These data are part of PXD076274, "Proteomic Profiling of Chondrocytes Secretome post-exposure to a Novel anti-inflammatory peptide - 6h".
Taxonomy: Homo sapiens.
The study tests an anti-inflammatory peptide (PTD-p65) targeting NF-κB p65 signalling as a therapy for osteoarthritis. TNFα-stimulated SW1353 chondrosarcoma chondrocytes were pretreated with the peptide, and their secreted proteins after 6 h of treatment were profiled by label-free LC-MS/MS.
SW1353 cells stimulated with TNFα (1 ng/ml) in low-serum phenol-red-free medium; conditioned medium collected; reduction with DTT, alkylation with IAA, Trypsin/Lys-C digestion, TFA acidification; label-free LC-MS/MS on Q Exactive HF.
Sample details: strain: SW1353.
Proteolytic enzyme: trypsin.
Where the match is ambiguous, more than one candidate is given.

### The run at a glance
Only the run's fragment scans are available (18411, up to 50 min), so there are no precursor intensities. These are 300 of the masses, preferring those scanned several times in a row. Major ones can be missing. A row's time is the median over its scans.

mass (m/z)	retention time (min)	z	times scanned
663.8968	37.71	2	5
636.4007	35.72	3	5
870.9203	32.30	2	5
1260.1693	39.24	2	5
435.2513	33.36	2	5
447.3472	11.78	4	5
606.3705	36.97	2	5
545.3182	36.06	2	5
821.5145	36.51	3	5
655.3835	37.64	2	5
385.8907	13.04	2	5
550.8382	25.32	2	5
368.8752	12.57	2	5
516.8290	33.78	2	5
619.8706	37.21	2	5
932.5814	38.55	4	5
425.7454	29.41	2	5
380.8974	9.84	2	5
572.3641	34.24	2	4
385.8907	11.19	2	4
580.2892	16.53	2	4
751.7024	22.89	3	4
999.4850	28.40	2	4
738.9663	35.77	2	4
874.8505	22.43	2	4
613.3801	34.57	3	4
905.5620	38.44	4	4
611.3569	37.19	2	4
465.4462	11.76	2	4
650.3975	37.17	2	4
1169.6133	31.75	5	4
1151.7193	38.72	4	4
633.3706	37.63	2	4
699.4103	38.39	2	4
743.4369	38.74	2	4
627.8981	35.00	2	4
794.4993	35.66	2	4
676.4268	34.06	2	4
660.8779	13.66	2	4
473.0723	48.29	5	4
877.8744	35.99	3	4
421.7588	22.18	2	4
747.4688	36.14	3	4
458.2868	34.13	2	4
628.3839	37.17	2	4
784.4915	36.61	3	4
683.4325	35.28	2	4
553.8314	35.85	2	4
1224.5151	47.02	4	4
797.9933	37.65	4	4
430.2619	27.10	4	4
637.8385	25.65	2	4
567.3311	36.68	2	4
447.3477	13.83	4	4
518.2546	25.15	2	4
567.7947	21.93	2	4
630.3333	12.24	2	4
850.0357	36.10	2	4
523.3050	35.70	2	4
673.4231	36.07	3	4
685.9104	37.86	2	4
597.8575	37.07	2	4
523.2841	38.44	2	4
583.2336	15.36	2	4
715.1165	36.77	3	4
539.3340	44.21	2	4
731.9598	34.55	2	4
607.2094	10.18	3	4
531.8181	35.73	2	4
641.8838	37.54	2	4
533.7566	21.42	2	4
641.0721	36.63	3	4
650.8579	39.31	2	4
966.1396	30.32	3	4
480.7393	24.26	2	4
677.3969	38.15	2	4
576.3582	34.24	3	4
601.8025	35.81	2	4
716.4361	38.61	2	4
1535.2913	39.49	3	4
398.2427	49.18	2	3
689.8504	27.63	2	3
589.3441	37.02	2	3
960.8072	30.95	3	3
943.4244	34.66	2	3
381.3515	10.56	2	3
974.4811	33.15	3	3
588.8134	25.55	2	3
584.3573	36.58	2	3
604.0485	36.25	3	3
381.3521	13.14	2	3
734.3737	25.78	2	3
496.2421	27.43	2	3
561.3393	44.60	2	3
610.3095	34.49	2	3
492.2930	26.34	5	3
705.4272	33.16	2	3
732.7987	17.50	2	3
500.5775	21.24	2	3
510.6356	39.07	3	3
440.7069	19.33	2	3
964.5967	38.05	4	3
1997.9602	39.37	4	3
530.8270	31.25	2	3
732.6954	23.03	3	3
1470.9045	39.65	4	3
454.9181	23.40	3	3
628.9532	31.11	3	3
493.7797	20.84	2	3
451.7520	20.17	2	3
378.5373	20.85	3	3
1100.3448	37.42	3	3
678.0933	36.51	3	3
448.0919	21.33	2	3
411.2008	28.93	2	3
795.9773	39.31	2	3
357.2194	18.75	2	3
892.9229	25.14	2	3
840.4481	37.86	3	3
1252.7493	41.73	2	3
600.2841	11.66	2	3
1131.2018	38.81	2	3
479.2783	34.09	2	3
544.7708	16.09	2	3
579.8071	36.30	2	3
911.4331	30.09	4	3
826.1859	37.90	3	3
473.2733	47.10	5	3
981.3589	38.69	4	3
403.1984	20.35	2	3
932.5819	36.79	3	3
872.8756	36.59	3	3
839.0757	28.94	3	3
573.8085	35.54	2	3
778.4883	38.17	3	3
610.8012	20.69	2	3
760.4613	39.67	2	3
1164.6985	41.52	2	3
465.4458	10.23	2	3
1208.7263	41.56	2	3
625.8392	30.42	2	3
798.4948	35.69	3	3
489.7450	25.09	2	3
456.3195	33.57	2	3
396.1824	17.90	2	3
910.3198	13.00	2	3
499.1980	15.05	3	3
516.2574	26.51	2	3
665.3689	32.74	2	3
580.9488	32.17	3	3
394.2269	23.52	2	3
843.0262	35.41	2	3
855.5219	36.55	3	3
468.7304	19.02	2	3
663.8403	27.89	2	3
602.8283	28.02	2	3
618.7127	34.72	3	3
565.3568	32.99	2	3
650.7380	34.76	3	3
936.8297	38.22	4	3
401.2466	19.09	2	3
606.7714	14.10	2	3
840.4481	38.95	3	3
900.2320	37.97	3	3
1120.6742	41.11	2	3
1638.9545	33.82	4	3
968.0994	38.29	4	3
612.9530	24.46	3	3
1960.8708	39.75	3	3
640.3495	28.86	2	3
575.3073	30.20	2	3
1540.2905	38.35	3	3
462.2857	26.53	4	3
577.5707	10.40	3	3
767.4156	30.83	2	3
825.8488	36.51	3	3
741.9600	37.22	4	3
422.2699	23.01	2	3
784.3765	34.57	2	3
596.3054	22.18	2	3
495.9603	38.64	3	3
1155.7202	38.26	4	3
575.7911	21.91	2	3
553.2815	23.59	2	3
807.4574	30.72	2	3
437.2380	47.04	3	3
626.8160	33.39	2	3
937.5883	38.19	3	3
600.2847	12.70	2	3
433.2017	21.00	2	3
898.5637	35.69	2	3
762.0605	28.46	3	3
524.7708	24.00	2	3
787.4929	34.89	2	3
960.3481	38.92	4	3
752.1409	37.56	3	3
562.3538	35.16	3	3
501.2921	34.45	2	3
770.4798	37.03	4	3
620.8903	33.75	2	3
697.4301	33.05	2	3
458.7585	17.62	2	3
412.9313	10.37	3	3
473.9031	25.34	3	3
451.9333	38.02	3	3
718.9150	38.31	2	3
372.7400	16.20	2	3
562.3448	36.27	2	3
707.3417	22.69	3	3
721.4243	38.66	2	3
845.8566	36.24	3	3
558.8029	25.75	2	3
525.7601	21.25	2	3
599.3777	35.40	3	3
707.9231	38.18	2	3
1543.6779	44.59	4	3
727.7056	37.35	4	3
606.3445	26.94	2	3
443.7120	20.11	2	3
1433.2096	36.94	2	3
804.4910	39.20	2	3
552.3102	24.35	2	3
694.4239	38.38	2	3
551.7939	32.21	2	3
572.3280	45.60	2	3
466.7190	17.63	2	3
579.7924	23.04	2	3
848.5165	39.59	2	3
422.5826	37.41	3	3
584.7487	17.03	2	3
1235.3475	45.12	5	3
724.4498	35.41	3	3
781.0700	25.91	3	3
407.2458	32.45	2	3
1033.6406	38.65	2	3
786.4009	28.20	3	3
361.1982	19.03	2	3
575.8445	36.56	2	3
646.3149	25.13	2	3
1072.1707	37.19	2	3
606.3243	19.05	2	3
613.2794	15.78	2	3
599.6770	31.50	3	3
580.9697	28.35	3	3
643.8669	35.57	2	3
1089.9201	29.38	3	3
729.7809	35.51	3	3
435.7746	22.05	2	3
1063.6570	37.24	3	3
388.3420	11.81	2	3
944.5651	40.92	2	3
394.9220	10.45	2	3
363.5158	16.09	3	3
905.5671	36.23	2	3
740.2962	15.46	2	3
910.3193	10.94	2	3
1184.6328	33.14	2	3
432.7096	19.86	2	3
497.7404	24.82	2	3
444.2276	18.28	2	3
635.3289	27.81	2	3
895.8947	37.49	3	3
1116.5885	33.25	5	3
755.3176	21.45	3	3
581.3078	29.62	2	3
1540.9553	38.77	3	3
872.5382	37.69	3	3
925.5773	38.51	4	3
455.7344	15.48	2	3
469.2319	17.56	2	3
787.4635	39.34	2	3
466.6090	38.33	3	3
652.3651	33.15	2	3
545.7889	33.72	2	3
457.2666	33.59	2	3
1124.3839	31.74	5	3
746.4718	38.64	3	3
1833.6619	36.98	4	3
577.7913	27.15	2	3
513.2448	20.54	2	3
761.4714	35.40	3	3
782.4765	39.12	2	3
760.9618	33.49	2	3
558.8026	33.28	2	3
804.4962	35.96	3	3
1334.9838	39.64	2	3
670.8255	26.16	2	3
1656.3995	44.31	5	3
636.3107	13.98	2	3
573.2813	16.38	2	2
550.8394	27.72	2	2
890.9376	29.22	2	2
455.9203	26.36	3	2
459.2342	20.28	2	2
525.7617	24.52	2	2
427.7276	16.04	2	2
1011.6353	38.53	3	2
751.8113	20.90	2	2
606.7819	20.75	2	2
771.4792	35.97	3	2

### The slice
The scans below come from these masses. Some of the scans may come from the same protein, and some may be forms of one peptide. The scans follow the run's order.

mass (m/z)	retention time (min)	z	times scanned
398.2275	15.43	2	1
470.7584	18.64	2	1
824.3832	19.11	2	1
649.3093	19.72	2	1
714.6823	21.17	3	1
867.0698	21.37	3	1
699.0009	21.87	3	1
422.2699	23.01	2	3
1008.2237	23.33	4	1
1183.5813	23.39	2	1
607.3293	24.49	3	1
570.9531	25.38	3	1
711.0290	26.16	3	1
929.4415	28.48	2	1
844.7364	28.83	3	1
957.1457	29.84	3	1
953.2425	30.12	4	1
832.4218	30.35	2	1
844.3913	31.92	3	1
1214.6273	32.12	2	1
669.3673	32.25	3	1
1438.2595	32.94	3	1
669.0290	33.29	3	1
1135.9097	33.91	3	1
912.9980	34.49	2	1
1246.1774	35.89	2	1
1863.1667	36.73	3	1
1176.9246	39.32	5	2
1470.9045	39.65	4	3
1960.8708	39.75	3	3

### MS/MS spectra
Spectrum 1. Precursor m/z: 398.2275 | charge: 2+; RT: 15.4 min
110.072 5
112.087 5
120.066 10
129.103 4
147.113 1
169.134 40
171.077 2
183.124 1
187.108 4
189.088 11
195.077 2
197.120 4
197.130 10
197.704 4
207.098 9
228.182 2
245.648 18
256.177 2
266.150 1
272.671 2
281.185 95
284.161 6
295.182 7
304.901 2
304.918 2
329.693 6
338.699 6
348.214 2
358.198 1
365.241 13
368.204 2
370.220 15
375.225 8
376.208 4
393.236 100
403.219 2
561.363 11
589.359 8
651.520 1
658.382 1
Match: RVHPVST
Assignment confidence: fairly confident
Explained peaks:
ion	m/z
y1 +T	120.066
y2 +S	207.098
y4 +PV	403.219
b2 +RV	256.177
b3 +H	393.236
b4^2 +P	245.648
b5 +V	589.359
b5^2	295.182
b6^2 +S	338.699
y2-18	189.088
b3-18	375.225
b3-17	376.208
b6-18	658.382
b6-18^2	329.693
a2	228.182
a3	365.241
a5	561.363
internal PV-28	169.134
internal VS	187.108
internal PV	197.130
internal PVS-18	266.150
internal PVS	284.161
imm. H	110.072
imm. R-17	112.087

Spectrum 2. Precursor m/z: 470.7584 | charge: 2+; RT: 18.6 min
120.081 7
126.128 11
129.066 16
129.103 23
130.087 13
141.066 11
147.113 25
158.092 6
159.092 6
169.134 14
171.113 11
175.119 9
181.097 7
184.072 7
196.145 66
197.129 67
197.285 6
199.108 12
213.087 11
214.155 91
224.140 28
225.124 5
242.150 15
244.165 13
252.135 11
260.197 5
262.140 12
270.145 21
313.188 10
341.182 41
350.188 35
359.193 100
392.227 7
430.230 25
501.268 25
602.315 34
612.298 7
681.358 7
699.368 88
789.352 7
Match: QLPTAAPDK
Assignment confidence: confident
Explained peaks:
ion	m/z
y1 +K	147.113
y2 +D	262.140
y3 +P	359.193
y4 +A	430.230
y5 +A	501.268
y6 +T	602.315
y7 +P	699.368
y7^2	350.188
b2 +QL	242.150
y1-18	129.103
y1-17	130.087
y3-18	341.182
y7-18	681.358
b2-18	224.140
b2-17	225.124
a2	214.155
internal PT-28	171.113
internal PT-18	181.097
internal PT	199.108
internal PD	213.087
internal PTA-18	252.135
internal PTA	270.145

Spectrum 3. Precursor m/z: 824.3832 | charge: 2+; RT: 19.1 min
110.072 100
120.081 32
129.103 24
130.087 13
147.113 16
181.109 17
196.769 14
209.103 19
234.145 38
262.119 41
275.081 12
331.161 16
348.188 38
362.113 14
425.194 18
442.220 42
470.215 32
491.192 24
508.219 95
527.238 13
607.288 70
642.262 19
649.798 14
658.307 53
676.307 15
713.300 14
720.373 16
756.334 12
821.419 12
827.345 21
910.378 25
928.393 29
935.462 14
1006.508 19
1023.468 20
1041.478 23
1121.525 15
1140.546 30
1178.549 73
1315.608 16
Match: FNAHGDANTIVC(+57.02)NSK
Assignment confidence: confident
Explained peaks:
ion	m/z
y1 +K	147.113
y2 +S	234.145
y3 +N	348.188
y4 +C(+57.02)	508.219
y5 +V	607.288
y6 +I	720.373
y7 +T	821.419
y8 +N	935.462
y9 +A	1006.508
y10 +D	1121.525
y11 +G	1178.549
y12 +H	1315.608
y12^2	658.307
b2 +FN	262.119
b4 +AH	470.215
b5 +G	527.238
b6 +D	642.262
b7 +A	713.300
b8 +N	827.345
b9 +T	928.393
b10 +I	1041.478
b11 +V	1140.546
y1-18	129.103
y1-17	130.087
y3-17	331.161
y4-17	491.192
y12-17^2	649.798
b9-18	910.378
b10-18	1023.468
a4	442.220
internal AH-28	181.109
internal AH	209.103
internal C(+57.02)N	275.081
internal C(+57.02)NS	362.113
imm. H	110.072
imm. F	120.081

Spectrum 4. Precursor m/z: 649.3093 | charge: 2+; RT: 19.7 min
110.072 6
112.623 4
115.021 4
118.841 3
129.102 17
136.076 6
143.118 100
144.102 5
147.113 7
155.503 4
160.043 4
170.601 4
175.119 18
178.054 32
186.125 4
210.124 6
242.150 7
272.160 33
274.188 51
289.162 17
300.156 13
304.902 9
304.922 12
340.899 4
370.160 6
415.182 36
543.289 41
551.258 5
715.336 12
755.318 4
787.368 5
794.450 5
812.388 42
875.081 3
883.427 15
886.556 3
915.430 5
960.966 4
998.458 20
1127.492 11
Match: (+57.02)-IEDAPGDGPDVR
Assignment confidence: fairly confident
Explained peaks:
ion	m/z
y1 +R	175.119
y2 +V	274.188
y5 +GPD	543.289
y7 +GD	715.336
y8 +P	812.388
y9 +A	883.427
y10 +D	998.458
y11 +E	1127.492
b2 +(+57.02)-IE	300.156
b3 +D	415.182
b7	755.318
a1	143.118
a2	272.160

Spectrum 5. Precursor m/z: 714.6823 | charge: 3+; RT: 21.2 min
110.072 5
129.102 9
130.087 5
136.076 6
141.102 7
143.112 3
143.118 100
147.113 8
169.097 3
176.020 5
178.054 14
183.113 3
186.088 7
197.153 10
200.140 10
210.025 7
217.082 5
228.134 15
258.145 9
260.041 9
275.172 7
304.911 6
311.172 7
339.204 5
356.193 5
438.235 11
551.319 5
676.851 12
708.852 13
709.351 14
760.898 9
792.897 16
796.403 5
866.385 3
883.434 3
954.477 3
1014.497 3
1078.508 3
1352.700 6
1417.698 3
Match: (+57.02)-LGQSDPAPLQHQM(+15.99)DIYQK
Assignment confidence: leaning
Explained peaks:
ion	m/z
y1 +K	147.113
y2 +Q	275.172
y3 +Y	438.235
y4 +I	551.319
y8	1078.508
y11^2 +PLQ	708.852
y13^2 +PA	792.897
b2 +(+57.02)-LG	228.134
b3 +Q	356.193
y1-18	129.102
y1-17	130.087
y2-17	258.145
y8-64	1014.497
y11-64	1352.700
y11-64^2	676.851
y13-64^2	760.898
a1	143.118
a2	200.140
internal PA-28	141.102
internal PA	169.097
internal GQ	186.088
internal PLQ	339.204
imm. H	110.072
imm. Y	136.076
y11^2 M+1	709.351

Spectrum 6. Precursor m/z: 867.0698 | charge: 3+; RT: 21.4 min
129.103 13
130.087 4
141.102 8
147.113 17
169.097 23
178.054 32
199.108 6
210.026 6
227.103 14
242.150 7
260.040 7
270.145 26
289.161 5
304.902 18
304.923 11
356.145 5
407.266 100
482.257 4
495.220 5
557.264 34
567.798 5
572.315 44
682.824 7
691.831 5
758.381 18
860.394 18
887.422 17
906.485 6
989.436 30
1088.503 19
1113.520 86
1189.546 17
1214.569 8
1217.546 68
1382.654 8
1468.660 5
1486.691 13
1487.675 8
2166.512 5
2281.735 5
Match: RPEQFSDEVEPATPEEGEPATQR
Assignment confidence: fairly confident
Explained peaks:
ion	m/z
y5	572.315
y7 +GE	758.381
y8 +E	887.422
y10 +PE	1113.520
y10^2	557.264
y11 +T	1214.569
y13 +PA	1382.654
y13^2	691.831
b7	860.394
b8 +E	989.436
b8^2	495.220
b9 +V	1088.503
b10 +E	1217.546
b13 +PAT	1486.691
y13-18^2	682.824
b13-18	1468.660
a10	1189.546
internal PA-28	141.102
internal PA	169.097
internal TP	199.108
internal PE	227.103
internal PAT	270.145
internal PEE	356.145

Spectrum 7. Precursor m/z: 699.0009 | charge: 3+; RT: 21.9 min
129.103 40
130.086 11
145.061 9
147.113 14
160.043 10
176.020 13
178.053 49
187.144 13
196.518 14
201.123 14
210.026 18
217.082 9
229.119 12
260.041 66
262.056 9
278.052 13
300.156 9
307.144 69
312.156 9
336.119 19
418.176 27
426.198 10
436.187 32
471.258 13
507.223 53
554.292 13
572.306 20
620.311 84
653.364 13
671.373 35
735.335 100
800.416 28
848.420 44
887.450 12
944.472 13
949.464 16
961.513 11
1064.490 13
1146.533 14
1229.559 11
Match: KVNETVESGSDTLDLAEC(+57.02)K
Assignment confidence: confident
Explained peaks:
ion	m/z
y1 +K	147.113
y2 +C(+57.02)	307.144
y3 +E	436.187
y4 +A	507.223
y5 +L	620.311
y6 +D	735.335
y7 +L	848.420
y8 +T	949.464
y9 +D	1064.490
b4	471.258
b5 +T	572.306
b6 +V	671.373
b7 +E	800.416
b8 +S	887.450
b9 +G	944.472
b11 +SD	1146.533
y1-18	129.103
y1-17	130.086
y3-18	418.176
b5-18	554.292
b6-18	653.364
b12-18	1229.559
internal SG	145.061
internal TV	201.123
internal ES	217.082
internal VE	229.119
internal DLA	300.156

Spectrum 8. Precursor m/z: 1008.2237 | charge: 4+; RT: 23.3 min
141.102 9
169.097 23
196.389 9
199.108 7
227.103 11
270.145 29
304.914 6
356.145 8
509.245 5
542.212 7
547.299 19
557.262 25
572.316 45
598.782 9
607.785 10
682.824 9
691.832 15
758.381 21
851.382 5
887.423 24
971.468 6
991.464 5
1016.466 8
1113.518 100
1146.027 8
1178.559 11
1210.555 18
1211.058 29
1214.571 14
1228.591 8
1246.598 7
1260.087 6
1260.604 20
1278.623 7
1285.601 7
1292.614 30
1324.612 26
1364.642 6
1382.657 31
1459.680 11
Compared with scan 6, this peptide measures about 1430.68 Da heavier. The peaks in common include scan 6's y5, y7, y8, y10, y10^2, y11, y13 and y13^2. Shifted by that mass, divided by the ion's charge: that scan's b8^2 to 1210.555 (b20^2 here).
Match: RYVQPPEM(+15.99)IGPM(+15.99)RPEQFSDEVEPATPEEGEPATQR
Assignment confidence: fairly confident
Explained peaks:
ion	m/z
y5	572.316
y7 +GE	758.381
y8 +E	887.423
y9 +E	1016.466
y10 +P	1113.518
y10^2	557.262
y11 +T	1214.571
y11^2	607.785
y12 +A	1285.601
y13 +P	1382.657
y13^2	691.832
b4	547.299
b8^2	509.245
b16^2	971.468
b19^2 +FSD	1146.027
b20^2 +E	1210.555
b21^2 +V	1260.087
b22^2 +E	1324.612
y11-18^2	598.782
y13-18	1364.642
y13-18^2	682.824
internal PA-28	141.102
internal PA	169.097
internal TP	199.108
internal PE	227.103
internal PAT	270.145
internal PEE	356.145
internal PEEGE	542.212
b20^2 M+1	1211.058

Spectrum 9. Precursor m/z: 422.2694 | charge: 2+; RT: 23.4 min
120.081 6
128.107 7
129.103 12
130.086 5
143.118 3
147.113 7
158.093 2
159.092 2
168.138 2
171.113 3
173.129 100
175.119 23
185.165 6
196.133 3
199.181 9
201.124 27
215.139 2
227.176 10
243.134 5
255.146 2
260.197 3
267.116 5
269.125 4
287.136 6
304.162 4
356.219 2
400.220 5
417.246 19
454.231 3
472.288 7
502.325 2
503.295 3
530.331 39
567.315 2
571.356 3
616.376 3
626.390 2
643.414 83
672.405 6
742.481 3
Match: TVILIER
Assignment confidence: confident
Explained peaks:
ion	m/z
y1 +R	175.119
y2 +E	304.162
y3 +I	417.246
y4 +L	530.331
y5 +I	643.414
y6 +V	742.481
b2 +TV	201.124
y1-17	158.093
y2-17	287.136
y3-17	400.220
y5-17	626.390
a2	173.129
internal IL-28	199.181
internal IE-28	215.139
internal IL	227.176
internal IE	243.134
internal LIE	356.219

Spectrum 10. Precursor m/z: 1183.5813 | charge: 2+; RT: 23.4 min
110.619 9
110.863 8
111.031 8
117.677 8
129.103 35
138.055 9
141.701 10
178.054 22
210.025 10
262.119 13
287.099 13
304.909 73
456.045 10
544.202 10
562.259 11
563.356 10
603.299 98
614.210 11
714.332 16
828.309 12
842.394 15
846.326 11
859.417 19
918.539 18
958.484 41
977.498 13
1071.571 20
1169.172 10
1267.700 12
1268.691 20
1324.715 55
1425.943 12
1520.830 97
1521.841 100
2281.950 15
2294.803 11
Match: GNDQESSQPVGPVIVQQPTEEK
Assignment confidence: fairly confident
Explained peaks:
ion	m/z
y5	603.299
y7 +QQ	859.417
y8 +V	958.484
y9 +I	1071.571
y11 +PV	1267.700
y12 +G	1324.715
y14 +PV	1520.830
b3 +GND	287.099
b5 +QE	544.202
b8 +SSQ	846.326
y1-18	129.103
y6-17	714.332
y7-17	842.394
b6-17	614.210
b8-18	828.309
internal PVGPVI	563.356
y14 M+1	1521.841

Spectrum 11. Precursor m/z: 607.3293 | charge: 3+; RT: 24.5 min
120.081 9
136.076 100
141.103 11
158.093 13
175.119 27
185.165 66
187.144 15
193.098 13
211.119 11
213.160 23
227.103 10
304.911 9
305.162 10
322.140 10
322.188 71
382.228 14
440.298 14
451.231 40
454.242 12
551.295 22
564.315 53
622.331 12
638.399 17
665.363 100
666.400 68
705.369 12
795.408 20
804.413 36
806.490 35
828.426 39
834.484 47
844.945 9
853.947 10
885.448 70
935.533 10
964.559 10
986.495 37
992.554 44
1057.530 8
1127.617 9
Match: LVARPEPATGYTLEFR
Assignment confidence: confident
Explained peaks:
ion	m/z
y1 +R	175.119
y2 +F	322.188
y3 +E	451.231
y4 +L	564.315
y5 +T	665.363
y6 +Y	828.426
y7 +G	885.448
y8 +T	986.495
y9 +A	1057.530
y14^2	804.413
y15^2 +V	853.947
b2 +LV	213.160
b4 +AR	440.298
b6 +PE	666.400
b7^2 +P	382.228
b8 +A	834.484
b9 +T	935.533
b10 +G	992.554
y1-17	158.093
y2-17	305.162
y14-18^2	795.408
y15-18^2	844.945
a2	185.165
a6	638.399
a8	806.490
a10	964.559
internal PE	227.103
internal TGY	322.140
internal ARPE	454.242
imm. F	120.081
imm. Y	136.076

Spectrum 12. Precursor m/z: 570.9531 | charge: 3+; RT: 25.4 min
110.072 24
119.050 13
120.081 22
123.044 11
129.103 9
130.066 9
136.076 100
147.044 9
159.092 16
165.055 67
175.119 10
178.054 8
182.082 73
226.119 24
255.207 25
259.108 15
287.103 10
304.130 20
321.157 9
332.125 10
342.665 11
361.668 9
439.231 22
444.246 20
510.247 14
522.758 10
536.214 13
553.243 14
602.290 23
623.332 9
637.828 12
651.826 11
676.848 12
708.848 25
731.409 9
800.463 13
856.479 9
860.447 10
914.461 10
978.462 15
Match: WSVHIAM(+15.99)HPQVNIY
Assignment confidence: confident
Explained peaks:
ion	m/z
y1 +Y	182.082
b4	510.247
b5 +I	623.332
b8 +AM(+15.99)H	978.462
b10^2 +PQ	602.290
b11^2 +V	651.826
b12^2 +N	708.848
b8-64	914.461
internal PQ	226.119
internal PQVN	439.231
imm. H	110.072
imm. Y	136.076
imm. W	159.092

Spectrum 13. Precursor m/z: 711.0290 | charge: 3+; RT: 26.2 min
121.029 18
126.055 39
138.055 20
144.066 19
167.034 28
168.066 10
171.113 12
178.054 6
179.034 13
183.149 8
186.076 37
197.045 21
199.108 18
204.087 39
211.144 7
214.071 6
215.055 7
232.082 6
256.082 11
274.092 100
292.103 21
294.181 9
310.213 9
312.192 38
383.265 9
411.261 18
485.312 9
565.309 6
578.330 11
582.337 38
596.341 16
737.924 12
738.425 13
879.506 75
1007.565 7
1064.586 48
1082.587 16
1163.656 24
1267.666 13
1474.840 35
Match: TPIVGQPSIPGGPVR with O-linked sugar of composition HexNAc1Hex1NeuAc1 (+656.228 Da) (unlocalised)
Assignment confidence: fairly confident
Explained peaks:
ion	m/z
y6	582.337
y9 +PSI	879.506
y10 +Q	1007.565
y11 +G	1064.586
y12 +V	1163.656
b2 +TP	199.108
b3 +I	312.192
b4 +V	411.261
b6 +GQ	596.341
y6-17	565.309
b3-18	294.181
b6-18	578.330
a2	171.113
a4	383.265
HexNAc fragment	138.055
HexNAc fragment	144.066
HexNAc-2H2O	168.066
HexNAc-H2O	186.076
HexNAc	204.087
NeuAc-H2O	274.092
NeuAc	292.103
Y0^2	737.924
Y0	1474.840
internal PI-28	183.149
internal PI	211.144
internal PIV	310.213
Y0^2 M+1	738.425

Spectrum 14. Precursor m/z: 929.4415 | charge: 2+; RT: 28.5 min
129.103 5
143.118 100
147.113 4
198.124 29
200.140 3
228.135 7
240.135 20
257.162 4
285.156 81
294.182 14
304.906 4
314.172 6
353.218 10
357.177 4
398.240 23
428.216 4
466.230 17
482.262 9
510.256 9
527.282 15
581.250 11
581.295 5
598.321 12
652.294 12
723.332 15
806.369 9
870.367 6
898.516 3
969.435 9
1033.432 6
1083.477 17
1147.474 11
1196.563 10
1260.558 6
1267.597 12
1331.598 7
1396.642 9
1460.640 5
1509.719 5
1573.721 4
Match: (+57.02)-LNLEAINYM(+15.99)AADGDFK
Assignment confidence: tentative
Explained peaks:
ion	m/z
y1 +K	147.113
y2 +F	294.182
y4 +GD	466.230
y6 +AD	652.294
y7 +A	723.332
y8 +M(+15.99)	870.367
y9 +Y	1033.432
y10 +N	1147.474
y11 +I	1260.558
y12 +A	1331.598
y13 +E	1460.640
y14 +L	1573.721
b2 +(+57.02)-LN	285.156
b3 +L	398.240
b4 +E	527.282
b5 +A	598.321
y1-18	129.103
y8-64	806.369
y9-64	969.435
y10-64	1083.477
y11-64	1196.563
y12-64	1267.597
y13-64	1396.642
y14-64	1509.719
b4-17	510.256
b5-17	581.295
a1	143.118
a2	257.162
internal NL-28	200.140
internal NL	228.135
internal LEA	314.172
internal NLE	357.177
internal NLEA	428.216

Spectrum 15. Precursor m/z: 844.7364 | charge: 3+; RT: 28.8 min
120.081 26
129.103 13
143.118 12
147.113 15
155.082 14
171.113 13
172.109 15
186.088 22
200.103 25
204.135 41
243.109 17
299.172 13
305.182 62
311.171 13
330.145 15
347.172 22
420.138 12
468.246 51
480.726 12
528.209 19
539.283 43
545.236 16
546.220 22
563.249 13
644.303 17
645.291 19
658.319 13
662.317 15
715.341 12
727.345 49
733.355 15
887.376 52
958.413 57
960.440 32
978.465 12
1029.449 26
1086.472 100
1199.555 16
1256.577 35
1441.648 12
Match: QAFTDVATGSLGQGLGAAC(+57.02)GMAYTGK
Assignment confidence: confident
Explained peaks:
ion	m/z
y1 +K	147.113
y2 +G	204.135
y3 +T	305.182
y4 +Y	468.246
y5 +A	539.283
y7 +GM	727.345
y8 +C(+57.02)	887.376
y9 +A	958.413
y10 +A	1029.449
y11 +G	1086.472
y12 +L	1199.555
y13 +G	1256.577
y15 +GQ	1441.648
b2 +QA	200.103
b3 +F	347.172
b5 +TD	563.249
b6 +V	662.317
b7 +A	733.355
y1-18	129.103
b3-17	330.145
b5-18	545.236
b5-17	546.220
b6-18	644.303
b6-17	645.291
b7-18	715.341
b10-18	960.440
a2	172.109
internal VA-28	143.118
internal VA	171.113
internal GQ	186.088
internal GQG	243.109
internal LGQ	299.172
internal AC(+57.02)GM	420.138
imm. F	120.081

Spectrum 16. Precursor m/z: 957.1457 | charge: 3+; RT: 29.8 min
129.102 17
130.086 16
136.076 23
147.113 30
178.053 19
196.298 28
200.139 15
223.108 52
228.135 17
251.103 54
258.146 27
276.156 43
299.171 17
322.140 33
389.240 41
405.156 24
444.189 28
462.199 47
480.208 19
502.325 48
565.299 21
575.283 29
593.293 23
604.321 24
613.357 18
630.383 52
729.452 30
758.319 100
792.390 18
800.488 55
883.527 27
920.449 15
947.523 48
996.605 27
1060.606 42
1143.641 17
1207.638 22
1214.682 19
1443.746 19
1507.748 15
Match: SYATGIQAQGGTNINDAM(+15.99)LM(+15.99)AVQLLEK
Assignment confidence: confident
Explained peaks:
ion	m/z
y1 +K	147.113
y2 +E	276.156
y3 +L	389.240
y4 +L	502.325
y5 +Q	630.383
y6 +V	729.452
y7 +A	800.488
y8 +M(+15.99)	947.523
y9 +L	1060.606
y10 +M(+15.99)	1207.638
y10^2	604.321
y13 +NDA	1507.748
b2 +SY	251.103
b3 +A	322.140
b5 +TG	480.208
b6 +I	593.293
b8 +QA	792.390
b9 +Q	920.449
y1-18	129.102
y1-17	130.086
y2-18	258.146
y5-17	613.357
y8-64	883.527
y9-64	996.605
y10-64	1143.641
y11-64	1214.682
y13-64	1443.746
b5-18	462.199
b6-18	575.283
a2	223.108
a6	565.299
internal NI-28	200.139
internal NI	228.135
internal GIQ	299.171
imm. Y	136.076

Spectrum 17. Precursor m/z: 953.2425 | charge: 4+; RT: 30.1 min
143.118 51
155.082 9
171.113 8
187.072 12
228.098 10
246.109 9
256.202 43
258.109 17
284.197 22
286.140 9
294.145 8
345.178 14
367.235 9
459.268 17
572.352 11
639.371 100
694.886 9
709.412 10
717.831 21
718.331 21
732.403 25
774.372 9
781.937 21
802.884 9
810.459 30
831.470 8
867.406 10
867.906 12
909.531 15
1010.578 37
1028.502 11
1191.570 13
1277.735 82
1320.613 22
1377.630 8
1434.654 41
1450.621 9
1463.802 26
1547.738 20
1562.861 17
Match: (+57.02)-ILTVEDHYYEGGIGEAVSSAVVGEPGITVTHLAVNR
Assignment confidence: tentative
Explained peaks:
ion	m/z
y4	459.268
y5 +L	572.352
y6 +H	709.412
y7 +T	810.459
y8 +V	909.531
y9 +T	1010.578
y12 +PGI	1277.735
y12^2	639.371
y14 +GE	1463.802
y14^2	732.403
y15 +V	1562.861
y15^2	781.937
y16^2 +V	831.470
b1 +(+57.02)-I	171.113
b2 +L	284.197
b8	1028.502
b9 +Y	1191.570
b10 +E	1320.613
b11 +G	1377.630
b12 +G	1434.654
b12^2	717.831
b13 +I	1547.738
b13^2	774.372
b14^2 +G	802.884
b15^2 +E	867.406
y13-18^2	694.886
b3-18	367.235
a1	143.118
a2	256.202
internal PG	155.082
internal EG	187.072
internal SSA-18	228.098
internal SSA	246.109
internal GEA	258.109
internal VGE	286.140
internal AVSS	345.178
b12^2 M+1	718.331
b15^2 M+1	867.906

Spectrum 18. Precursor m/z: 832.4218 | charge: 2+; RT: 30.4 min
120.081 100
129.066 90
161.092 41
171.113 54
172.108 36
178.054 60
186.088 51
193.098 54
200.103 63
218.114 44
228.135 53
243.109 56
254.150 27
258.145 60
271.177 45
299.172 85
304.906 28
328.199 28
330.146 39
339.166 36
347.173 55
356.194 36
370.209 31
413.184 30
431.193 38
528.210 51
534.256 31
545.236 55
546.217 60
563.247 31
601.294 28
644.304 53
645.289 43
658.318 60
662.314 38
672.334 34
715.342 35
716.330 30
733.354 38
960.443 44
Relative to scan 15, this peptide measures about 868.36 Da lighter. Recurring here: that scan's b2, b3, b5, b6 and b7. Shifted by that mass: scan 15's y10 to 161.092 (y2 here), y11 to 218.114 (y3 here).
Match: QAFTDVATGSLGQGLGAA
Assignment confidence: fairly confident
Explained peaks:
ion	m/z
y2 +AA	161.092
y3 +G	218.114
b2 +QA	200.103
b3 +F	347.173
b5 +TD	563.247
b6 +V	662.314
b7 +A	733.354
b3-17	330.146
b4-17	431.193
b5-18	545.236
b5-17	546.217
b6-18	644.304
b6-17	645.289
b7-18	715.342
b7-17	716.330
b10-18	960.443
a2	172.108
internal GA	129.066
internal VA	171.113
internal GQ	186.088
internal GLG	228.135
internal GQG	243.109
internal GSL	258.145
internal LGQ	299.172
internal LGQG	356.194
imm. F	120.081

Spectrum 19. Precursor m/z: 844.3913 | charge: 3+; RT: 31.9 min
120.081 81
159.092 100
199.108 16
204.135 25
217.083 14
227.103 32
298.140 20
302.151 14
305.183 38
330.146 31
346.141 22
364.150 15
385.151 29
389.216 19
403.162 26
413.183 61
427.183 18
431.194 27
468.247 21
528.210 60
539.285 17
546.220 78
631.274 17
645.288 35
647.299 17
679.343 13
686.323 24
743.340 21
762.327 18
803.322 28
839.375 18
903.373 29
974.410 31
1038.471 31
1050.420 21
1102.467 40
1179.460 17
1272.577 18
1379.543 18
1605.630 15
Against scan 15, this peptide measures about 1.04 Da lighter. The peaks in common include that scan's y2, y3, y4 and y5.
Match: (-17.03)-QAFTDVATGSLGQGLGAAC(+57.02)GM(+15.99)AYTGK
Assignment confidence: confident
Explained peaks:
ion	m/z
y2 +GK	204.135
y3 +T	305.183
y4 +Y	468.247
y5 +A	539.285
y6 +M(+15.99)	686.323
y7 +G	743.340
y8 +C(+57.02)	903.373
y9 +A	974.410
y11 +GA	1102.467
y13 +GL	1272.577
b3 +(-17.03)-QAF	330.146
b4 +T	431.194
b5 +D	546.220
b6 +V	645.288
y7-64	679.343
y8-64	839.375
y11-64	1038.471
b4-18	413.183
b5-18	528.210
a3	302.151
internal TD	217.083
internal FTD-18	346.141
internal FTD	364.150
imm. F	120.081

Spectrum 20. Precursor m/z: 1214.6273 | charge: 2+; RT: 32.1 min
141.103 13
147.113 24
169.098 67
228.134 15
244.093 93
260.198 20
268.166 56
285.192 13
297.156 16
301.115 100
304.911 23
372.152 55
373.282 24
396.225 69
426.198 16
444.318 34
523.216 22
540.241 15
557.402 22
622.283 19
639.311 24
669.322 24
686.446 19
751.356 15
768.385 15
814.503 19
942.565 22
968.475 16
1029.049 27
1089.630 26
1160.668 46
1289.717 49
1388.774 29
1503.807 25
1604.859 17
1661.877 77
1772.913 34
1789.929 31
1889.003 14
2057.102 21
Match: NEGAPAVQGTDVEAFQQELALLK
Assignment confidence: confident
Explained peaks:
ion	m/z
y1 +K	147.113
y2 +L	260.198
y3 +L	373.282
y4 +A	444.318
y5 +L	557.402
y6 +E	686.446
y7 +Q	814.503
y8 +Q	942.565
y9 +F	1089.630
y10 +A	1160.668
y11 +E	1289.717
y12 +V	1388.774
y13 +D	1503.807
y14 +T	1604.859
y15 +G	1661.877
y16 +Q	1789.929
y17 +V	1889.003
y19 +PA	2057.102
y19^2	1029.049
b2 +NE	244.093
b3 +G	301.115
b4 +A	372.152
b6 +PA	540.241
b7 +V	639.311
y16-17	1772.913
b6-17	523.216
b7-17	622.283
internal AP-28	141.103
internal AP	169.098
internal VQ	228.134
internal PAV	268.166
internal GAPA	297.156
internal PAVQ	396.225

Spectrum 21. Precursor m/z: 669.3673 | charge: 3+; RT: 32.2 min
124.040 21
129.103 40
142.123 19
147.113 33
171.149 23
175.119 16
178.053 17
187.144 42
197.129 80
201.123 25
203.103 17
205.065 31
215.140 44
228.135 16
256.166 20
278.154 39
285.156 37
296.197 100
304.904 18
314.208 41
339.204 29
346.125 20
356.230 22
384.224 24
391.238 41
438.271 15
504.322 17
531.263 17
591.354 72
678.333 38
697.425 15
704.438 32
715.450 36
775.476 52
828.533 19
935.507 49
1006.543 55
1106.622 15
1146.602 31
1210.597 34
Match: ITVVGVGAVGM(+15.99)AC(+57.02)AISILMK
Assignment confidence: confident
Explained peaks:
ion	m/z
y1 +K	147.113
y2 +M	278.154
y3 +L	391.238
y4 +I	504.322
y5 +S	591.354
y6 +I	704.438
y7 +A	775.476
y8 +C(+57.02)	935.507
y9 +A	1006.543
y11 +GM(+15.99)	1210.597
b2 +IT	215.140
b3 +V	314.208
b8	697.425
y1-18	129.103
y11-64	1146.602
b2-18	197.129
b3-18	296.197
a2	187.144
internal TV	201.123
internal GM(+15.99)	205.065
internal VGA	228.135
internal VVG	256.166
internal GVGA	285.156

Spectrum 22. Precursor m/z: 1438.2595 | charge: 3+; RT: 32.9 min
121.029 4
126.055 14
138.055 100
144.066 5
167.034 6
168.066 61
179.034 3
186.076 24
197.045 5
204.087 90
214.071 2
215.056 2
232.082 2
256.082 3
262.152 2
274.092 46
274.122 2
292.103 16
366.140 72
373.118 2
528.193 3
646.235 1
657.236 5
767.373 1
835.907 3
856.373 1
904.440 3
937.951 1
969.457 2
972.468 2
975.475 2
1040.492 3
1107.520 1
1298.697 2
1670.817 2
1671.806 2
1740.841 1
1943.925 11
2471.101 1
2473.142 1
Match: LC(+57.02)PDC(+57.02)PLLAPLN(+2569.90)DSR picked at isotope +2
Assignment confidence: fairly confident
Explained peaks:
ion	m/z
y2 +SR	262.152
b2 +LC(+57.02)	274.122
b5 +PDC(+57.02)	646.235
b7 +PL	856.373
b8 +L	969.457
b9 +A	1040.492
HexNAc fragment	138.055
HexNAc fragment	144.066
HexNAc-2H2O	168.066
HexNAc-H2O	186.076
HexNAc	204.087
NeuAc-H2O	274.092
NeuAc	292.103
HexHexNAc	366.140
Hex2HexNAc	528.193
HexHexNAcNeuAc	657.236
Y1^2	972.468
Y0	1740.841
Y1	1943.925
Y4	2471.101
internal C(+57.02)PD	373.118

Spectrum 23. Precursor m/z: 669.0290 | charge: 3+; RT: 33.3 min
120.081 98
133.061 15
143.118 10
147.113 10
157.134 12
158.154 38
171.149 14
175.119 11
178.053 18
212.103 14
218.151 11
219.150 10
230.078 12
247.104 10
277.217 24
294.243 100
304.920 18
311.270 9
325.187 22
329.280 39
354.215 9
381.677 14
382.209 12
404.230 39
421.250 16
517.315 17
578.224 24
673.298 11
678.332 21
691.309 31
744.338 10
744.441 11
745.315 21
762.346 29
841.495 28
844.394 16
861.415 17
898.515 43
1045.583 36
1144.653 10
Match: M(+15.99)TNTNLAVVFGPNLLWAK
Assignment confidence: fairly confident
Explained peaks:
ion	m/z
y1 +K	147.113
y2 +A	218.151
y3 +W	404.230
y4 +L	517.315
y6 +NL	744.441
y7 +P	841.495
y7^2	421.250
y8 +G	898.515
y9 +F	1045.583
y10 +V	1144.653
b5	578.224
b6 +L	691.309
b7 +A	762.346
b8 +V	861.415
b6-18	673.298
b7-18	744.338
b7-17	745.315
b8-17	844.394
internal PN	212.103
internal PNL	325.187
internal GPNL	382.209
imm. F	120.081

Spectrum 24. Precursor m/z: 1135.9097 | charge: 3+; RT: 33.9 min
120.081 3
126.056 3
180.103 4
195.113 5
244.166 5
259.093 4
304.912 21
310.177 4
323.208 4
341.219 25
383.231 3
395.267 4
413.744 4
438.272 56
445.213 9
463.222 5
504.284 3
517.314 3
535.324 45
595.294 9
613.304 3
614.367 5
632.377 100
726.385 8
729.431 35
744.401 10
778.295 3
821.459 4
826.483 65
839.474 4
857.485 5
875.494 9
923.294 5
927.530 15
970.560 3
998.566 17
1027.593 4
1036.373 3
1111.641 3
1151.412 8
Match: IM(+15.99)TTLSVLLGVDLGSM(+15.99)DEEEEIATPPPPPPPK
Assignment confidence: fairly confident
Explained peaks:
ion	m/z
y2 +PK	244.166
y3 +P	341.219
y4 +P	438.272
y5 +P	535.324
y6 +P	632.377
y7 +P	729.431
y8 +P	826.483
y8^2	413.744
y9 +T	927.530
y10 +A	998.566
b4	463.222
b8	875.494
y3-18	323.208
b4-18	445.213
b7-18	744.401
b8-18	857.485
b9-18	970.560
b10-18	1027.593
internal PP	195.113
internal EE	259.093
internal IATP	383.231

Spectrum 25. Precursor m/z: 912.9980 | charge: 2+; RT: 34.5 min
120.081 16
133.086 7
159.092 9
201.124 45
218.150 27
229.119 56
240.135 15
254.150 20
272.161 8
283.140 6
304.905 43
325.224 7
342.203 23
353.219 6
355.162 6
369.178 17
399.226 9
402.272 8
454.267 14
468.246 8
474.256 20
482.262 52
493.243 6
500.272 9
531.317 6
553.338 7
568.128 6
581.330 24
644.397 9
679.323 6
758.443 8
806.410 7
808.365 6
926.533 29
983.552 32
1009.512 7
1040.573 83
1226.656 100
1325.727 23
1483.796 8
Match: DLLGTVWGGPANLEAIAK
Assignment confidence: confident
Explained peaks:
ion	m/z
y2 +AK	218.150
y4 +AI	402.272
y5 +E	531.317
y6 +L	644.397
y7 +N	758.443
y9 +PA	926.533
y10 +G	983.552
y11 +G	1040.573
y12 +W	1226.656
y13 +V	1325.727
y15 +GT	1483.796
b2 +DL	229.119
b3 +L	342.203
b4 +G	399.226
b5 +T	500.272
b5-18	482.262
b6-18	581.330
a2	201.124
internal LGT-18	254.150
internal LGT	272.161
internal PAN	283.140
imm. W	159.092

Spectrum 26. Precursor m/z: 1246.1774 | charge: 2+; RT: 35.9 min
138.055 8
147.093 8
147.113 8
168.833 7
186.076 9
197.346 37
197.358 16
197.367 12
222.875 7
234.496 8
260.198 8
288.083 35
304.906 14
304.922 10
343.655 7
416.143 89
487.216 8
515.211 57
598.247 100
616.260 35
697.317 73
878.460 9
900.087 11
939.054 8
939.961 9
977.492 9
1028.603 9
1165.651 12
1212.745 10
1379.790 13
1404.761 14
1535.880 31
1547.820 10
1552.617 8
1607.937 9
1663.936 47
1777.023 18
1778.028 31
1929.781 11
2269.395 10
Match: (+57.02)-DDQVTVIGAGVTLHEALAAAELLK
Assignment confidence: leaning
Explained peaks:
ion	m/z
y1 +K	147.113
y2 +L	260.198
y10	1028.603
y11 +H	1165.651
y13 +TL	1379.790
y15 +GV	1535.880
y17 +GA	1663.936
y18 +I	1777.023
b2 +(+57.02)-DD	288.083
b3 +Q	416.143
b4 +V	515.211
b5 +T	616.260
b5-18	598.247
b6-18	697.317
a4	487.216
y18 M+1	1778.028

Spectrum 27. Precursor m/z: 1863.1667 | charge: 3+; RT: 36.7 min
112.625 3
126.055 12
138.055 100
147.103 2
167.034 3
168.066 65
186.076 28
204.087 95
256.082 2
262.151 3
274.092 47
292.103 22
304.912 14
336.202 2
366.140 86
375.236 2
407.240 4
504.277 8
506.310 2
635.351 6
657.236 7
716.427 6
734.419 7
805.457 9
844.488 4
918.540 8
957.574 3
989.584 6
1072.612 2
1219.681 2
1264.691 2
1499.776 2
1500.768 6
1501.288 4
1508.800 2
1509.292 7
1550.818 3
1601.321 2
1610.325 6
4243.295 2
Match: VVHAVEVALATFNAESN(+2569.90)GSYLQLVEISR picked at isotope +1
Assignment confidence: fairly confident
Explained peaks:
ion	m/z
y2 +SR	262.151
y3 +I	375.236
y4 +E	504.277
y6 +LV	716.427
y7 +Q	844.488
y8 +L	957.574
y11 +GSY	1264.691
b3 +VVH	336.202
b4 +A	407.240
b5 +V	506.310
b6 +E	635.351
b7 +V	734.419
b8 +A	805.457
b9 +L	918.540
b10 +A	989.584
b11-18	1072.612
b12-18	1219.681
HexNAc fragment	138.055
HexNAc-2H2O	168.066
HexNAc-H2O	186.076
HexNAc	204.087
NeuAc-H2O	274.092
NeuAc	292.103
HexHexNAc	366.140
HexHexNAcNeuAc	657.236
Y0^2	1508.800
Y1^2	1610.325
Y0^2 M+1	1509.292

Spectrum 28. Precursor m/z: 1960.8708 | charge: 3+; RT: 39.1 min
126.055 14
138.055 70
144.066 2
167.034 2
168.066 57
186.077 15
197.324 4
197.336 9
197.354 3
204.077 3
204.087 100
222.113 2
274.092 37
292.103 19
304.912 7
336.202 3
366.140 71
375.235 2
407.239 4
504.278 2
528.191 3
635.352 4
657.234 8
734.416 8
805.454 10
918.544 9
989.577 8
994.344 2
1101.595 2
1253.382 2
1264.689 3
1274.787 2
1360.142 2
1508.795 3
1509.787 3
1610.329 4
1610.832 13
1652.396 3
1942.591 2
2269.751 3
Match: VVHAVEVALATFNAESNGSYLQLVEISR, glycosylated (about 2864 Da of glycan, composition uncertain)
Assignment confidence: fairly confident
Explained peaks:
ion	m/z
y3 +ISR	375.235
y4 +E	504.278
y11	1264.689
b3 +VVH	336.202
b4 +A	407.239
b6 +VE	635.352
b7 +V	734.416
b8 +A	805.454
b9 +L	918.544
b10 +A	989.577
HexNAc fragment	138.055
HexNAc fragment	144.066
HexNAc-2H2O	168.066
HexNAc-H2O	186.077
HexNAc	204.087
HexHexNAc	366.140
Hex2HexNAc	528.191
Y0^2	1508.795
Y1^2	1610.329
Y1^2 M+1	1610.832

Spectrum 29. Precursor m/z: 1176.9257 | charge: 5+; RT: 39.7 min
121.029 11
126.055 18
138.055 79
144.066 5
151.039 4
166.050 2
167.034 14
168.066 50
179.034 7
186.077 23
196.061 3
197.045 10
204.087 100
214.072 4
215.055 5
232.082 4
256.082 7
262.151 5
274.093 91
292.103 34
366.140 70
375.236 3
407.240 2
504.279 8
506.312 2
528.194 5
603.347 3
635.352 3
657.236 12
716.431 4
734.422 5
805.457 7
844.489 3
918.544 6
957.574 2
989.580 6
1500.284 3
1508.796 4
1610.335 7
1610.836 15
Match: VVHAVEVALATFNAESNGSYLQLVEISR carrying about 2864 Da of N-glycan of unsettled composition
Assignment confidence: fairly confident
Explained peaks:
ion	m/z
y2 +SR	262.151
y3 +I	375.236
y4 +E	504.279
y5 +V	603.347
y6 +L	716.431
y7 +Q	844.489
y8 +L	957.574
b4	407.240
b5 +V	506.312
b6 +E	635.352
b7 +V	734.422
b8 +A	805.457
b9 +L	918.544
b10 +A	989.580
HexNAc fragment	138.055
HexNAc fragment	144.066
HexNAc-2H2O	168.066
HexNAc-H2O	186.077
HexNAc	204.087
HexHexNAc	366.140
Hex2HexNAc	528.194
Y0^2	1508.796
Y1^2	1610.335
Y1^2 M+1	1610.836

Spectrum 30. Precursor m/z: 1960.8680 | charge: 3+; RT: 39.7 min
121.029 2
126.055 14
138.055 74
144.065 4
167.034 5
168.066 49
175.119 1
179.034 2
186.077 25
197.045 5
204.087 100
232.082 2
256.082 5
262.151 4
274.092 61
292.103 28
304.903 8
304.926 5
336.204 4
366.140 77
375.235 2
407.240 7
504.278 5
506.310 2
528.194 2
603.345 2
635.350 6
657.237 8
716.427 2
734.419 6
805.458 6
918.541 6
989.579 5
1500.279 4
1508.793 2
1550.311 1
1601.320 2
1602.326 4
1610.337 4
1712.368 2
Match: VVHAVEVALATFNAESNGSYLQLVEISR carrying about 2864 Da of N-glycan of unsettled composition
Assignment confidence: fairly confident
Explained peaks:
ion	m/z
y1 +R	175.119
y2 +S	262.151
y3 +I	375.235
y4 +E	504.278
y5 +V	603.345
y6 +L	716.427
b3 +VVH	336.204
b4 +A	407.240
b5 +V	506.310
b6 +E	635.350
b7 +V	734.419
b8 +A	805.458
b9 +L	918.541
b10 +A	989.579
HexNAc fragment	138.055
HexNAc fragment	144.065
HexNAc-2H2O	168.066
HexNAc-H2O	186.077
HexNAc	204.087
HexHexNAc	366.140
Hex2HexNAc	528.194
Y0^2	1508.793
Y1^2	1610.337

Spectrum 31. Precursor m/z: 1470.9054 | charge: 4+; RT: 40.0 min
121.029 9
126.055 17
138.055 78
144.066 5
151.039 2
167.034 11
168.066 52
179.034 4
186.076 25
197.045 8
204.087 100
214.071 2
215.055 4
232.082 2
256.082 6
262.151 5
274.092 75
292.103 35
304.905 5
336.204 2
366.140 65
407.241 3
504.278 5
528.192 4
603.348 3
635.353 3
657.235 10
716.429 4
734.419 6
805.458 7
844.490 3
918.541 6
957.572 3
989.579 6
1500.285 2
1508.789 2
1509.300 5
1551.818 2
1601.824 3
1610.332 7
Match: VVHAVEVALATFNAESNGSYLQLVEISR with an N-glycan of about 2864 Da, composition not settled
Assignment confidence: fairly confident
Explained peaks:
ion	m/z
y2 +SR	262.151
y4 +EI	504.278
y5 +V	603.348
y6 +L	716.429
y7 +Q	844.490
y8 +L	957.572
b3 +VVH	336.204
b4 +A	407.241
b6 +VE	635.353
b7 +V	734.419
b8 +A	805.458
b9 +L	918.541
b10 +A	989.579
b15	1551.818
HexNAc fragment	138.055
HexNAc fragment	144.066
HexNAc-2H2O	168.066
HexNAc-H2O	186.076
HexNAc	204.087
HexHexNAc	366.140
Hex2HexNAc	528.192
Y0^2	1508.789
Y1^2	1610.332
Y0^2 M+1	1509.300

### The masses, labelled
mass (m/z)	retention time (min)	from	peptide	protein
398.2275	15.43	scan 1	RVHPVST	LDHA (or a close relative)
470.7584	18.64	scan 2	QLPTAAPDK	ARPP19
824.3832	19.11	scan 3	FNAHGDANTIVC(+57.02)NSK	LGALS1
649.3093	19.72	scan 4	(+57.02)-IEDAPGDGPDVR	PAGE5
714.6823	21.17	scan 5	(+57.02)-LGQSDPAPLQHQM(+15.99)DIYQK (uncertain)	TKT, if the peptide is right
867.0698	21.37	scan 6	RPEQFSDEVEPATPEEGEPATQR	GAGE12G (or a close relative)
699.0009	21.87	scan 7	KVNETVESGSDTLDLAEC(+57.02)K	LRRC20
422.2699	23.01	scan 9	TVILIER	SBDS
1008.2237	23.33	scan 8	RYVQPPEM(+15.99)IGPM(+15.99)RPEQFSDEVEPATPEEGEPATQR	GAGE12G (or a close relative)
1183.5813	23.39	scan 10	GNDQESSQPVGPVIVQQPTEEK	PAGE5
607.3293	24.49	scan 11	LVARPEPATGYTLEFR	FSCN1
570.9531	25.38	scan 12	WSVHIAM(+15.99)HPQVNIY	FSCN1
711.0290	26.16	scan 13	TPIVGQPSIPGGPVR, carrying O-linked sugar of composition HexNAc1Hex1NeuAc1 (+656.228 Da) at an undetermined site	AHSG of Bos taurus, a contaminant
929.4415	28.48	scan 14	(+57.02)-LNLEAINYM(+15.99)AADGDFK (uncertain)	LGALS1, if the peptide is right
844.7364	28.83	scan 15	QAFTDVATGSLGQGLGAAC(+57.02)GMAYTGK	TKT
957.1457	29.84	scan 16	SYATGIQAQGGTNINDAM(+15.99)LM(+15.99)AVQLLEK	ITIH4 of Bos taurus, a contaminant
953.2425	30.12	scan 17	(+57.02)-ILTVEDHYYEGGIGEAVSSAVVGEPGITVTHLAVNR (uncertain)	TKT, if the peptide is right
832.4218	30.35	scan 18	QAFTDVATGSLGQGLGAA	TKT
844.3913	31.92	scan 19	(-17.03)-QAFTDVATGSLGQGLGAAC(+57.02)GM(+15.99)AYTGK	TKT
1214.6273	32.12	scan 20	NEGAPAVQGTDVEAFQQELALLK	PAGE5
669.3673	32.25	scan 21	ITVVGVGAVGM(+15.99)AC(+57.02)AISILMK	LDHA
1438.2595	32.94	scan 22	LC(+57.02)PDC(+57.02)PLLAPLN(+2569.90)DSR picked at isotope +2	AHSG of Bos taurus, a contaminant
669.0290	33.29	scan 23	M(+15.99)TNTNLAVVFGPNLLWAK	ARHGAP1
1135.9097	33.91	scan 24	IM(+15.99)TTLSVLLGVDLGSM(+15.99)DEEEEIATPPPPPPPK	STIP1
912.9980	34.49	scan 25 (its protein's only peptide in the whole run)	DLLGTVWGGPANLEAIAK	ECHDC1 (rests on one peptide)
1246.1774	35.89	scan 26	(+57.02)-DDQVTVIGAGVTLHEALAAAELLK (uncertain)	TKT, if the peptide is right
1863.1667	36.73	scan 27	VVHAVEVALATFNAESN(+2569.90)GSYLQLVEISR picked at isotope +1	AHSG of Bos taurus, a contaminant
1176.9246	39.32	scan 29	VVHAVEVALATFNAESNGSYLQLVEISR plus an N-glycan near 2864 Da; its composition is open	AHSG of Bos taurus, a contaminant
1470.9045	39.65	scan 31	VVHAVEVALATFNAESNGSYLQLVEISR carrying about 2864 Da of N-glycan of unsettled composition	AHSG of Bos taurus, a contaminant
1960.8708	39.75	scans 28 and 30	VVHAVEVALATFNAESNGSYLQLVEISR with an N-glycan of about 2864 Da, composition not settled	AHSG of Bos taurus, a contaminant

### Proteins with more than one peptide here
- Scans 1 and 21: 2 peptides of L-lactate dehydrogenase A chain (LDHA, P00338). These scans cover residues 23-42 and 269-275 of its 332 residues. 1 of the peptides could also come from a close relative.
- Scans 4, 10 and 20: 3 peptides of P antigen family member 5 (PAGE5, Q96GU1). These scans cover residues 34-55 and 76-110 of its 130 residues.
- Scans 6 and 8: 2 peptides of G antigen 12G (GAGE12G, P0CL81). These scans cover residues 16-50 of its 117 residues. Each could also come from a close relative.
- Scans 11 and 12: 2 peptides of Fascin (FSCN1, Q16658). These scans cover residues 132-145 and 202-217 of its 493 residues.
- Scans 13, 22, 27, 28, 29, 30 and 31: 3 peptides of Alpha-2-HS-glycoprotein (AHSG, P12763, Bos taurus), a common contaminant. These scans cover residues 145-187 and 334-348 of its 359 residues.
- Scans 15, 18 and 19: 2 peptides of Transketolase (TKT, P29401). These scans cover residues 115-140 of its 623 residues. Scans 5, 17 and 26 may belong here too.